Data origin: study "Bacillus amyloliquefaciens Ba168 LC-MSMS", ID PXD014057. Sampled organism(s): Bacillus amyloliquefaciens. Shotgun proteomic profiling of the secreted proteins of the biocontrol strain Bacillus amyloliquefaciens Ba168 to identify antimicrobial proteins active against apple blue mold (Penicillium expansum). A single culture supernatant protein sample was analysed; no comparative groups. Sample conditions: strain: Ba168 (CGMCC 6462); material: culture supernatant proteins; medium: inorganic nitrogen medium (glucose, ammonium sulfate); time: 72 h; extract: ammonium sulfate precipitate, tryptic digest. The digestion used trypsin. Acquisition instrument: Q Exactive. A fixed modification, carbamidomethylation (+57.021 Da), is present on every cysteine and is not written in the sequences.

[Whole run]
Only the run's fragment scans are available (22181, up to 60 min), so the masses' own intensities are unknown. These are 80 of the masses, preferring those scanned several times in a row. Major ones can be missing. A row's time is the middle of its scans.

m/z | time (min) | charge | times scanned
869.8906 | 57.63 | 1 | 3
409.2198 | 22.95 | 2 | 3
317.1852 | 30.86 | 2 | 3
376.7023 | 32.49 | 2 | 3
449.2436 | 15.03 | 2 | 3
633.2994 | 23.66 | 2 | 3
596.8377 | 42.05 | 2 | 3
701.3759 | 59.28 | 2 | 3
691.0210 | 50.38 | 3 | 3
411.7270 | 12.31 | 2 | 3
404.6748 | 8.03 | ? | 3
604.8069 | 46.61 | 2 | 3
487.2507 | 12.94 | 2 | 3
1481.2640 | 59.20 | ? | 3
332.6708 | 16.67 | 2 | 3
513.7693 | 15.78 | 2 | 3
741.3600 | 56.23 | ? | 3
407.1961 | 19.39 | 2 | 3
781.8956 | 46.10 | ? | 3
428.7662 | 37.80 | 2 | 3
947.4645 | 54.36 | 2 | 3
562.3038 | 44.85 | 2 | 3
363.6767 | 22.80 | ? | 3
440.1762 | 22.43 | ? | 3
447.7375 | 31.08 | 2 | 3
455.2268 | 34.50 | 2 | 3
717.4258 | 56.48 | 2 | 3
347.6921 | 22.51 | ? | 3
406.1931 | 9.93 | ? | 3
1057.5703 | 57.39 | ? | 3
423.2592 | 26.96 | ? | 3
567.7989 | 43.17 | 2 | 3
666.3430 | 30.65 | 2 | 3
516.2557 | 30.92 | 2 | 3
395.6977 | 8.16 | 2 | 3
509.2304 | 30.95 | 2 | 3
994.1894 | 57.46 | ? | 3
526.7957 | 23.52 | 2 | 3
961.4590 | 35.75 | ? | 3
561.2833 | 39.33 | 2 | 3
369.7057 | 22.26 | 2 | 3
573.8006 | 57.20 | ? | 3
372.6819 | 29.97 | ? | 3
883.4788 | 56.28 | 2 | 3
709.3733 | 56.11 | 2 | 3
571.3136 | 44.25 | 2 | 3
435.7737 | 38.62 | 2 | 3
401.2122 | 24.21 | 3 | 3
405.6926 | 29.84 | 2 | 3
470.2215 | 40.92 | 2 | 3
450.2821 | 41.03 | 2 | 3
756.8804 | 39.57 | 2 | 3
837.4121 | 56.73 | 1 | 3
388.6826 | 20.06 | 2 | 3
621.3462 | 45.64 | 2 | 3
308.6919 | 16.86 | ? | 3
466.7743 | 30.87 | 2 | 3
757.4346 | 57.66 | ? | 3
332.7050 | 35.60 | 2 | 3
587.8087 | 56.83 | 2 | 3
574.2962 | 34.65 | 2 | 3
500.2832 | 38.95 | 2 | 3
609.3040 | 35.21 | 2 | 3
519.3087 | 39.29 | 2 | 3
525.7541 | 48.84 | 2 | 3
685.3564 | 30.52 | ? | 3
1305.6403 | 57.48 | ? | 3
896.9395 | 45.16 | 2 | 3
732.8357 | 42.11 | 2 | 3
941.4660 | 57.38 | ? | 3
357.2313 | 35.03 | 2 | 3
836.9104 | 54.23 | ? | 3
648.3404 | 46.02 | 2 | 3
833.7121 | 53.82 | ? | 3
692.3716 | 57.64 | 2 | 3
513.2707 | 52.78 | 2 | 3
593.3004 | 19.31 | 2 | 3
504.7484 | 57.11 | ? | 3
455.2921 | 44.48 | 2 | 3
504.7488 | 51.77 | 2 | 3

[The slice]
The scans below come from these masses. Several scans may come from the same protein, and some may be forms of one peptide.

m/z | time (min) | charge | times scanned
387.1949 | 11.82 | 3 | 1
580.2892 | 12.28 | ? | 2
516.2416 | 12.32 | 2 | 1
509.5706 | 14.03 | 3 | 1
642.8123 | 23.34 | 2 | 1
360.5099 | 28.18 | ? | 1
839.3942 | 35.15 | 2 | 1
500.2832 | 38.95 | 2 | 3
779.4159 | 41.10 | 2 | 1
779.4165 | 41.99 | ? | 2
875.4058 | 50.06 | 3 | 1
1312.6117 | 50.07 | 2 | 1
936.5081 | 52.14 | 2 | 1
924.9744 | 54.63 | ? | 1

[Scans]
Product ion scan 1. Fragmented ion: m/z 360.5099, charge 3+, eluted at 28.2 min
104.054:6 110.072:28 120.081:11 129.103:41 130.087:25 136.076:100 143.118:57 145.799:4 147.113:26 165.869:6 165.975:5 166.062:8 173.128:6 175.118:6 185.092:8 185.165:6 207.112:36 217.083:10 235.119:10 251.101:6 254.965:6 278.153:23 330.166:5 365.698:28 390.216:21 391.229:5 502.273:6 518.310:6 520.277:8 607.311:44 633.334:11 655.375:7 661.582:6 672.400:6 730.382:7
Annotation:
mz,ion
147.113,y1
390.216,y3
518.310,y4
633.334,y5
730.382,y6
365.698,y6^2
129.103,y1-H2O
130.087,y1-NH3
207.112,a2
136.076,imm. Y
Proposed sequence: AYDPDKWGK
Chance of being right: 0.95
From: Pectate lyase (PV946_19395, A0AAP3YIE6)

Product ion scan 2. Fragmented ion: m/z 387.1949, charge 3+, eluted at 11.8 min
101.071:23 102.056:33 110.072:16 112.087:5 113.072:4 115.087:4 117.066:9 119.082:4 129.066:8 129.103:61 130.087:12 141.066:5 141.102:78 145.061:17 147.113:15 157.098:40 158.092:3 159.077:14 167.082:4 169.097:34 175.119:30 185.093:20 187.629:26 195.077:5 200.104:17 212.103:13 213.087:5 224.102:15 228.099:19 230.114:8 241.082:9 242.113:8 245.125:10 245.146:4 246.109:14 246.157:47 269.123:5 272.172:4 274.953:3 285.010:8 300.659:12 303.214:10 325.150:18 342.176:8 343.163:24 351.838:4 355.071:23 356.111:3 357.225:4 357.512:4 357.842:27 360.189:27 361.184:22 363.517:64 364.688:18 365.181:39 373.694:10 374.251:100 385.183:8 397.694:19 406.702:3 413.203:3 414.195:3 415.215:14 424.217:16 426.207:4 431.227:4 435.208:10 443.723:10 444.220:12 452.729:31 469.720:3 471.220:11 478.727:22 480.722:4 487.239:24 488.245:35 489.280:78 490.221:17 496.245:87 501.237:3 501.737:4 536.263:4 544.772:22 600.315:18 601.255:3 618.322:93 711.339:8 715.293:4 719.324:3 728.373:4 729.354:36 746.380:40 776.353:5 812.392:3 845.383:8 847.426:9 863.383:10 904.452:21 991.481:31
Annotation: nothing assigned
Proposed sequence: not identified

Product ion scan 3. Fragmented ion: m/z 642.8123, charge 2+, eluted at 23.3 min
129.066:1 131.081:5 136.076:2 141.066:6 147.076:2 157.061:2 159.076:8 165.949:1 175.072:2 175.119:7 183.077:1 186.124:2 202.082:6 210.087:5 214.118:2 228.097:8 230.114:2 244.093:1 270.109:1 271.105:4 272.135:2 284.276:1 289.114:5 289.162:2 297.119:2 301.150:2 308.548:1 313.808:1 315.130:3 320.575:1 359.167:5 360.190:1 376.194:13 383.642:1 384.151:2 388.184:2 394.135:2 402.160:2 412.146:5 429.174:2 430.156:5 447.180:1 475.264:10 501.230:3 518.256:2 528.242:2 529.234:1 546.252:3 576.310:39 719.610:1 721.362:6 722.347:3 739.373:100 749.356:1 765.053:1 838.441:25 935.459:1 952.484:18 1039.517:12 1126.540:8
Annotation:
mz,ion
175.119,y1
289.162,y2
376.194,y3
475.264,y4
576.310,y5
739.373,y6
838.441,y7
952.484,y8
1039.517,y9
1126.540,y10
159.076,b2
447.180,b5
546.252,b6
272.135,y2-NH3
359.167,y3-NH3
721.362,y6-H2O
722.347,y6-NH3
935.459,y8-NH3
141.066,b2-H2O
228.097,b3-H2O
315.130,b4-H2O
429.174,b5-H2O
430.156,b5-NH3
528.242,b6-H2O
131.081,a2
518.256,a6
147.076,internal SS-CO
157.061,internal SS-H2O
175.072,internal SS
186.124,internal NV-CO
202.082,internal SN
214.118,internal NV
271.105,internal SSN-H2O
289.114,internal SSN
301.150,internal SNV
388.184,internal SSNV
136.076,imm. Y
Proposed sequence: ASSSNVYTVSNR
Chance of being right: 0.99
From: Pectate lyase (PV946_19395, A0AAP3YIE6)

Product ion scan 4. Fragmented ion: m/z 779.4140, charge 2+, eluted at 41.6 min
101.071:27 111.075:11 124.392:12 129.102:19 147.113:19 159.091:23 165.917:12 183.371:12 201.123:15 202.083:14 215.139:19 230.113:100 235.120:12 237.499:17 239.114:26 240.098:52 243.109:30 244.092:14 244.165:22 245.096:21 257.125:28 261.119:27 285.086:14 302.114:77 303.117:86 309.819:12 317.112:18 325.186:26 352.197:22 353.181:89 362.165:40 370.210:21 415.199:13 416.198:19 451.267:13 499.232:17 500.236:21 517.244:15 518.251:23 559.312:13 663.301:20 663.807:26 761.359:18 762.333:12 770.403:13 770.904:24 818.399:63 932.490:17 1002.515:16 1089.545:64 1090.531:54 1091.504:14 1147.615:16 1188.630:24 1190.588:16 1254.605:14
Annotation:
mz,ion
147.113,y1
244.165,y2
818.399,y9
1002.515,y11
1089.545,y12
1188.630,y13
257.125,b2
370.210,b3
129.102,y1-H2O
239.114,b2-H2O
240.098,b2-NH3
352.197,b3-H2O
353.181,b3-NH3
451.267,b4-H2O
101.071,a1
770.403,p-H2O^2
770.904,p-NH3^2
202.083,internal GGS
Proposed sequence: QQLVSALGGSANSTPK
Chance of being right: 0.90
From: Pectate lyase (PV946_19395, A0AAP3YIE6)

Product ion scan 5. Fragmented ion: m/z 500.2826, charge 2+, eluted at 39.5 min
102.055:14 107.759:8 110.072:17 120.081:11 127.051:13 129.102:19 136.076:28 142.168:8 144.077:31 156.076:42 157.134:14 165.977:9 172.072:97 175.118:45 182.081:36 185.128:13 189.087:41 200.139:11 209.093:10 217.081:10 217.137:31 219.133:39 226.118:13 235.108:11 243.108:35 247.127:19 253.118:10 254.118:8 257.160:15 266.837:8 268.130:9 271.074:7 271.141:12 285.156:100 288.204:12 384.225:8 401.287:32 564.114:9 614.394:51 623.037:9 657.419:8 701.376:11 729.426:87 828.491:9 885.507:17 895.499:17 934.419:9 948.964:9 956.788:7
Annotation:
mz,ion
175.118,y1
288.204,y2
401.287,y3
614.394,y5
729.426,y6
828.491,y7
885.507,y8
172.072,b2
271.141,b3
254.118,b3-NH3
144.077,a2
Proposed sequence: NGVDNVIIR
Chance of being right: 0.99
From: Pectate lyase (PV946_19395, A0AAP3YIE6)

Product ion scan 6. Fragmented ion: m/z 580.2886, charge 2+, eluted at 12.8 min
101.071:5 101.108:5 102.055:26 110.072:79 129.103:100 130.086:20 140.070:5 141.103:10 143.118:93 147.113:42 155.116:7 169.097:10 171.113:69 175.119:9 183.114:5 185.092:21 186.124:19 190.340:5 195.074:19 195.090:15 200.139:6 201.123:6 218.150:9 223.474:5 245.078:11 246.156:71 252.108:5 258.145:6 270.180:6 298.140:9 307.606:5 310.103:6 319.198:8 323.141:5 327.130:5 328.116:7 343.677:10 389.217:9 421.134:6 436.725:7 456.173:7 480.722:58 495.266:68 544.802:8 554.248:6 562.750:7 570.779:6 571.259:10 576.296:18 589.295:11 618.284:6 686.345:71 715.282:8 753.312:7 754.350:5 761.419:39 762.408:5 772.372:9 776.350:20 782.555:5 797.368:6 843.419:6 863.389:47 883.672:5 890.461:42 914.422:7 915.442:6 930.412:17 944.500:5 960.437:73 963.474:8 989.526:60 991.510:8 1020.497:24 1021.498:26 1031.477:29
Annotation:
mz,ion
175.119,y1
246.156,y2
618.284,y5
776.350,y7
863.389,y8
960.437,y9
480.722,y9^2
1031.477,y10
200.139,b2
914.422,b9
183.114,b2-NH3
101.108,a1
101.071,imm. Q
102.055,imm. E
Proposed sequence: KAPSGTQEDAR
Chance of being right: 0.99
From: Pectate lyase (PV946_19395, A0AAP3YIE6)

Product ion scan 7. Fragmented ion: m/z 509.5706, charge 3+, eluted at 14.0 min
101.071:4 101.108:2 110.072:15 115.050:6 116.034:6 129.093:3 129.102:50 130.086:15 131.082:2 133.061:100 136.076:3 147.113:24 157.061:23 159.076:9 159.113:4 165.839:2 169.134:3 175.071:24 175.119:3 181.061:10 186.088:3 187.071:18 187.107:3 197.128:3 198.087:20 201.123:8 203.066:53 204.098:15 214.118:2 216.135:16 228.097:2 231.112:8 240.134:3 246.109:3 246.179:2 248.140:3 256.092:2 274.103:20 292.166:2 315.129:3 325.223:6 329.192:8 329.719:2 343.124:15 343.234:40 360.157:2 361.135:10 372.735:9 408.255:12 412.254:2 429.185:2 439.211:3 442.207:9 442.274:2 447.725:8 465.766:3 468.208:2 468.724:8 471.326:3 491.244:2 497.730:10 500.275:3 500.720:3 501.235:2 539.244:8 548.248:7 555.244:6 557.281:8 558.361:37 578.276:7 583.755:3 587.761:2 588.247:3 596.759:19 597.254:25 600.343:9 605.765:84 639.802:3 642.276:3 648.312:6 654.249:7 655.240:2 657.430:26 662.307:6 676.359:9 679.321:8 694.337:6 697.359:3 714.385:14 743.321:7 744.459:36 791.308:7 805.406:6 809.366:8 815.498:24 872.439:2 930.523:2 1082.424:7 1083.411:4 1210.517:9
Annotation:
mz,ion
133.061,y1
204.098,y2
292.166,b2
557.281,b4
694.337,b5
809.366,b6
497.730,b8^2
548.248,b9^2
1210.517,b10
605.765,b10^2
662.307,b11^2
115.050,y1-H2O
116.034,y1-NH3
186.088,y2-H2O
187.071,y2-NH3
539.244,b9-H2O^2
596.759,b10-H2O^2
597.254,b10-NH3^2
101.108,a1
429.185,internal YQH
101.071,imm. Q
110.072,imm. H
136.076,imm. Y
Proposed sequence: KYQHHDGQTDIAN
Chance of being right: 0.99
From: Pectate lyase (PV946_19395, A0AAP3YIE6)

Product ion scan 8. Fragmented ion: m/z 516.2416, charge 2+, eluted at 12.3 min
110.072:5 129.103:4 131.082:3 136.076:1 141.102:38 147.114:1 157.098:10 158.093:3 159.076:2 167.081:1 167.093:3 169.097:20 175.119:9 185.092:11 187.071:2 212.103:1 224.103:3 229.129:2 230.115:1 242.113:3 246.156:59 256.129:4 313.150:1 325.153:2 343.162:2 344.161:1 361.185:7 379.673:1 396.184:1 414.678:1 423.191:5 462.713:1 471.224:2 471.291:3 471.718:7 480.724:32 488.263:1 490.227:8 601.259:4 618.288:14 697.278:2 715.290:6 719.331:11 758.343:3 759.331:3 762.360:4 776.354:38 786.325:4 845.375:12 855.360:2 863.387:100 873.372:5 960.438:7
Compared with scan 6, this peptide measures about 128.09 Da lighter. Shared peaks include that scan's y1, y2, y5, y7, y8, y9 and y9^2. Moved by the same mass: scan 6's b9 to 786.325 (b8 here).
Annotation:
mz,ion
175.119,y1
246.156,y2
361.185,y3
490.227,y4
618.288,y5
719.331,y6
776.354,y7
863.387,y8
960.438,y9
480.724,y9^2
169.097,b2
256.129,b3
313.150,b4
786.325,b8
158.093,y1-NH3
229.129,y2-NH3
344.161,y3-NH3
601.259,y5-NH3
758.343,y7-H2O
759.331,y7-NH3
379.673,y7-H2O^2
845.375,y8-H2O
423.191,y8-H2O^2
471.718,y9-H2O^2
396.184,b5-H2O
141.102,a2
131.082,internal GT-CO
157.098,internal PS-CO
159.076,internal GT
167.081,internal PS-H2O
185.092,internal PS
187.071,internal DA
212.103,internal TQ-H2O
224.103,internal PSG-H2O
230.115,internal TQ
242.113,internal PSG
343.162,internal PSGT
471.224,internal PSGTQ
Proposed sequence: APSGTQEDAR
Chance of being right: 0.99
From: Pectate lyase (PV946_19395, A0AAP3YIE6)

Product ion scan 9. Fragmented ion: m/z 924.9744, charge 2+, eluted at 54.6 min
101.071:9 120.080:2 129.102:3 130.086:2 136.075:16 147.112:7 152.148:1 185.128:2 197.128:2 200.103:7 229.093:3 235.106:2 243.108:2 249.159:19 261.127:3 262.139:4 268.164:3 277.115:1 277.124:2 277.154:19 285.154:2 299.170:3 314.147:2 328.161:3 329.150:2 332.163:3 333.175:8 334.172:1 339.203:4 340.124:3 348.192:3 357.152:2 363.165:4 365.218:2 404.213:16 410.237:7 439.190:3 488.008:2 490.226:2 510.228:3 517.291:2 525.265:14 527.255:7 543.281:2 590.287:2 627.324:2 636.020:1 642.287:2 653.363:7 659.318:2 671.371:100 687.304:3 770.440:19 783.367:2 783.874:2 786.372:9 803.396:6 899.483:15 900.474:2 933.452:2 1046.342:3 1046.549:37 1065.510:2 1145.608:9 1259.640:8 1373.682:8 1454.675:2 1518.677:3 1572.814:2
Annotation:
mz,ion
147.112,y1
262.139,y2
333.175,y3
404.213,y4
517.291,y5
671.371,y7
770.440,y8
899.483,y9
1046.549,y10
1145.608,y11
1259.640,y12
1373.682,y13
1572.814,y15
277.154,b2
348.192,b3
590.287,b5
803.396,b7
129.102,y1-H2O
130.086,y1-NH3
653.363,y7-H2O
687.304,b6-NH3
786.372,b7-NH3
933.452,b8-NH3
249.159,a2
185.128,internal LA
197.128,internal VP
200.103,internal AQ
229.093,internal NN
235.106,internal YA
243.108,internal QN
268.164,internal PGL
314.147,internal AQN
328.161,internal NNV
339.203,internal PGLA
357.152,internal QNN
363.165,internal YAQ
410.237,internal PGLAA
490.226,internal NVFE
525.265,internal PGLAAD
101.071,imm. Q
120.080,imm. F
136.075,imm. Y
Proposed sequence: IYAQNNVFEVPGLAADK
Chance of being right: 0.99
From: a variant or close relative of Pectate lyase (PV946_19395, A0AAP3YIE6)

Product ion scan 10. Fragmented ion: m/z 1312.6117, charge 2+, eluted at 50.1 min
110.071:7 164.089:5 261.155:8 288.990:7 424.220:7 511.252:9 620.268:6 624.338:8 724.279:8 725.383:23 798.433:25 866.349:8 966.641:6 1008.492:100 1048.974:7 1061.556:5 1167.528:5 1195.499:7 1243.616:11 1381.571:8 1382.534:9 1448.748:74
Annotation:
mz,ion
261.155,y2
424.220,y3
511.252,y4
624.338,y5
725.383,y6
1243.616,y11
866.349,b7
1195.499,b10
110.071,imm. H
Proposed sequence: YQHHDGQTDIANGANYITLSYNK isolated at M+1
Chance of being right: 0.50
Alternative assignments: YQHHDGQTDIAN(deam)GANYITLSYNK, probability 0.40
From: Pectate lyase (PV946_19395, A0AAP3YIE6)

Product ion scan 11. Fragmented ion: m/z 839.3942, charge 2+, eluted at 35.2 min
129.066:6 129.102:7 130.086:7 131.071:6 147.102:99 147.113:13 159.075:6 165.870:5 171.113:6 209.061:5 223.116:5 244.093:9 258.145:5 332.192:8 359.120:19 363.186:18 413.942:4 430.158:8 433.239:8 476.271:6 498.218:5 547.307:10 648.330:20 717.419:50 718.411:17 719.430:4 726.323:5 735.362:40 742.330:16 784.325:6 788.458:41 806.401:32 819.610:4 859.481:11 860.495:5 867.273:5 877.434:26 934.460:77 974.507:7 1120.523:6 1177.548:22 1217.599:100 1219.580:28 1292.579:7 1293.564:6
Annotation:
mz,ion
147.113,y1
332.192,y4
433.239,y5
648.330,y8
735.362,y9
806.401,y10
877.434,y11
934.460,y12
1120.523,y13
1177.548,y14
1292.579,y15
171.113,b2
129.102,y1-H2O
130.086,y1-NH3
258.145,y3-NH3
726.323,b7-H2O
784.325,b8-NH3
Proposed sequence: LGTNDGWGAASGGTTGGAK
Chance of being right: 0.99
From: Pectate lyase (PV946_19395, A0AAP3YIE6)

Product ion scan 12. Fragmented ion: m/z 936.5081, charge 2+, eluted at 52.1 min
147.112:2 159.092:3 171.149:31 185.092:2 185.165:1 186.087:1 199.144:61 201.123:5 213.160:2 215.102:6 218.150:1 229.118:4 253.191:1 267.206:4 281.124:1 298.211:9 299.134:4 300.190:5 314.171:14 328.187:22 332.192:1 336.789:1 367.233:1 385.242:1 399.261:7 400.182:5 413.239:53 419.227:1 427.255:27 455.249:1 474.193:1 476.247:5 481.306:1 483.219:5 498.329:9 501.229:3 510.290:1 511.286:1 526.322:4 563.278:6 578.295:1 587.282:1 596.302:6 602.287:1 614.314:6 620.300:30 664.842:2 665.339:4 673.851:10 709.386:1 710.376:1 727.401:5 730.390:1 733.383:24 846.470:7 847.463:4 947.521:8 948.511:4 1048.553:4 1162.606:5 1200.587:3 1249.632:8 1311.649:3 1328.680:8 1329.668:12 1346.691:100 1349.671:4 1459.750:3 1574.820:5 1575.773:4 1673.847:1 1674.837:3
Annotation:
mz,ion
147.112,y1
218.150,y2
332.192,y3
419.227,y4
476.247,y5
563.278,y6
620.300,y7
733.383,y8
846.470,y9
947.521,y10
1048.553,y11
1162.606,y12
1249.632,y13
1346.691,y14
673.851,y14^2
1459.750,y15
730.390,y15^2
1574.820,y16
1673.847,y17
199.144,b2
298.211,b3
413.239,b4
526.322,b5
201.123,y2-NH3
602.287,y7-H2O
1328.680,y14-H2O
1329.668,y14-NH3
664.842,y14-H2O^2
665.339,y14-NH3^2
171.149,a2
385.242,a4
498.329,a5
185.092,internal PS
186.087,internal NA
215.102,internal VD
229.118,internal DI
281.124,internal PSN-H2O
299.134,internal PSN
314.171,internal VVD
328.187,internal VDI
400.182,internal PSNT
427.255,internal VVDI
501.229,internal PSNTT
614.314,internal PSNTTI
Proposed sequence: VVVDIPSNTTIIGSGSNAK
Chance of being right: 0.99
From: Pectate lyase (PV946_19395, A0AAP3YIE6)

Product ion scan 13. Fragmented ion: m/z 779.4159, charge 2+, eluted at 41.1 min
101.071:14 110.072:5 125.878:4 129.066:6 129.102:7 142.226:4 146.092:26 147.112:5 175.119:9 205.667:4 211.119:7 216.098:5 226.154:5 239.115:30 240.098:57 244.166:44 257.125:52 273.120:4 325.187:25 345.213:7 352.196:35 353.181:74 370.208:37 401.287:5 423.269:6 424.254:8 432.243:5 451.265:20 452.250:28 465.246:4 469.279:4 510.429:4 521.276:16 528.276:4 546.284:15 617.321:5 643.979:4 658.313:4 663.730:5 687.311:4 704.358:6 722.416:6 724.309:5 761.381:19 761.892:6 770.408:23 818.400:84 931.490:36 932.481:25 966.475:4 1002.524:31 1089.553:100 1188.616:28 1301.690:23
Same precursor as scan 4. Shared peaks include scan 4's b2, b3, y1, y2, y9, y11, y12 and y13.
Annotation:
mz,ion
147.112,y1
244.166,y2
345.213,y3
432.243,y4
546.284,y5
617.321,y6
704.358,y7
761.381,y8
818.400,y9
931.490,y10
1002.524,y11
1089.553,y12
1188.616,y13
1301.690,y14
257.125,b2
370.208,b3
469.279,b4
129.102,y1-H2O
226.154,y2-H2O
528.276,y5-H2O
239.115,b2-H2O
240.098,b2-NH3
352.196,b3-H2O
353.181,b3-NH3
451.265,b4-H2O
452.250,b4-NH3
722.416,b7-H2O
101.071,a1
770.408,p-H2O^2
216.098,internal GSA
273.120,internal SAN
Proposed sequence: QQLVSALGGSANSTPK
Chance of being right: 0.99
From: Pectate lyase (PV946_19395, A0AAP3YIE6)

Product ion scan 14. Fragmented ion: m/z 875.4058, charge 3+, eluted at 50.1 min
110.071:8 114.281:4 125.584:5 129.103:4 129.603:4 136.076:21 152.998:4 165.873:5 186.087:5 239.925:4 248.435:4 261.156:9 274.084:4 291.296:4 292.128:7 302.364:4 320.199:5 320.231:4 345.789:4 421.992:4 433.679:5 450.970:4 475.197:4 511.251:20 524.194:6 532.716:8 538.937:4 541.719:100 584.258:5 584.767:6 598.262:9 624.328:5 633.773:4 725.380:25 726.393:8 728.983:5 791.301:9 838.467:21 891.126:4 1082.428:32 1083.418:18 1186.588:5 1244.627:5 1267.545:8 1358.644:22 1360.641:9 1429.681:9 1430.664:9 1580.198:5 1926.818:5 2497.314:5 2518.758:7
Annotation:
mz,ion
261.156,y2
511.251,y4
624.328,y5
725.380,y6
838.467,y7
1186.588,y10
1358.644,y12
1429.681,y13
292.128,b2
433.679,b7^2
1082.428,b9
541.719,b9^2
598.262,b10^2
633.773,b11^2
129.103,y1-H2O
475.197,b8-H2O^2
532.716,b9-H2O^2
186.087,internal GQ
110.071,imm. H
136.076,imm. Y
Proposed sequence: YQHHDGQTDIAN(deam)GANYITLSYNK
Chance of being right: 0.65
Alternative assignments: YQHHDGQTDIANGAN(deam)YITLSYNK, probability 0.25
From: Pectate lyase (PV946_19395, A0AAP3YIE6)

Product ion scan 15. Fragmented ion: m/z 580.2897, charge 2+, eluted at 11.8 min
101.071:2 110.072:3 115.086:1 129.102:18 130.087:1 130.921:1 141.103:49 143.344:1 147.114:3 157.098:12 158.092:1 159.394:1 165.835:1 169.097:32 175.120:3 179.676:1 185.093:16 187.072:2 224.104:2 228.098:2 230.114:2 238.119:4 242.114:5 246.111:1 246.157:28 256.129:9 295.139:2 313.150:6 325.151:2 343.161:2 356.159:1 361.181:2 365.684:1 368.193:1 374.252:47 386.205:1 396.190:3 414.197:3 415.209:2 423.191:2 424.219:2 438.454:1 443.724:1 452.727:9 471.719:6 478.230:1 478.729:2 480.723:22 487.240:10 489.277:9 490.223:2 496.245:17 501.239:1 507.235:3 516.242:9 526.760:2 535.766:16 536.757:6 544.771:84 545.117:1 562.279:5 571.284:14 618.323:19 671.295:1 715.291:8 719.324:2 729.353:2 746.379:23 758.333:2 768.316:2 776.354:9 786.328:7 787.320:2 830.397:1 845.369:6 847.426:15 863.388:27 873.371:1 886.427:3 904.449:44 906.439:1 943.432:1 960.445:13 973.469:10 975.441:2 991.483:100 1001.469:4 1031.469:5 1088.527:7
Annotation: nothing assigned
Proposed sequence: no reliable match

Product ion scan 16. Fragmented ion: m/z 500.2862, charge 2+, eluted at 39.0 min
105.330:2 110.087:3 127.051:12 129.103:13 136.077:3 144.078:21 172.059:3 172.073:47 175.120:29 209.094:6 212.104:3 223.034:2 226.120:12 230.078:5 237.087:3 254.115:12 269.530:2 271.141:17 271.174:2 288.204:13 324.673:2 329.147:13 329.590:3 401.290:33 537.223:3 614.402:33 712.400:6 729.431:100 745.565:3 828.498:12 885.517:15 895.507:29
Same precursor as scan 5. Shared peaks include that scan's b3, y1, y2, y3, y5, y6, y7 and y8.
Annotation:
mz,ion
175.120,y1
288.204,y2
401.290,y3
614.402,y5
729.431,y6
828.498,y7
885.517,y8
172.073,b2
271.141,b3
271.174,y2-NH3
712.400,y6-NH3
254.115,b3-NH3
144.078,a2
230.078,internal DN
329.147,internal VDN
Proposed sequence: NGVDNVIIR
Chance of being right: 0.90
From: Pectate lyase (PV946_19395, A0AAP3YIE6)

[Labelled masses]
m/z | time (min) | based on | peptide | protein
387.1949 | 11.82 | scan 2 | no label | -
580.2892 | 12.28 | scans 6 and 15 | KAPSGTQEDAR | Pectate lyase (A0AAP3YIE6)
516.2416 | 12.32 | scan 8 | APSGTQEDAR | Pectate lyase (A0AAP3YIE6)
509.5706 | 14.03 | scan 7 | KYQHHDGQTDIAN | Pectate lyase (A0AAP3YIE6)
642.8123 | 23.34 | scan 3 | ASSSNVYTVSNR | Pectate lyase (A0AAP3YIE6)
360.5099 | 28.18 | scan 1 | AYDPDKWGK | Pectate lyase (A0AAP3YIE6)
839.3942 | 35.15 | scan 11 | LGTNDGWGAASGGTTGGAK | Pectate lyase (A0AAP3YIE6)
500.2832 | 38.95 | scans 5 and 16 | NGVDNVIIR | Pectate lyase (A0AAP3YIE6)
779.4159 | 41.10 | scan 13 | QQLVSALGGSANSTPK | Pectate lyase (A0AAP3YIE6)
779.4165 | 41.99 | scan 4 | QQLVSALGGSANSTPK | Pectate lyase (A0AAP3YIE6)
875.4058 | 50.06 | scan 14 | YQHHDGQTDIAN(deam)GANYITLSYNK (uncertain) | Pectate lyase (A0AAP3YIE6)
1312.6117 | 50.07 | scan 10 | YQHHDGQTDIANGANYITLSYNK isolated at M+1 (uncertain) | Pectate lyase (A0AAP3YIE6)
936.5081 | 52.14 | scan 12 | VVVDIPSNTTIIGSGSNAK | Pectate lyase (A0AAP3YIE6)
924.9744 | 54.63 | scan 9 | IYAQNNVFEVPGLAADK | a variant or close relative of Pectate lyase (A0AAP3YIE6)

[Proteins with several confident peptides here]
- Scans 1, 3, 4, 5, 6, 7, 8, 9, 10, 11, 12, 13, 14 and 16: 11 peptides of Pectate lyase (PV946_19395, A0AAP3YIE6) or of its close relatives.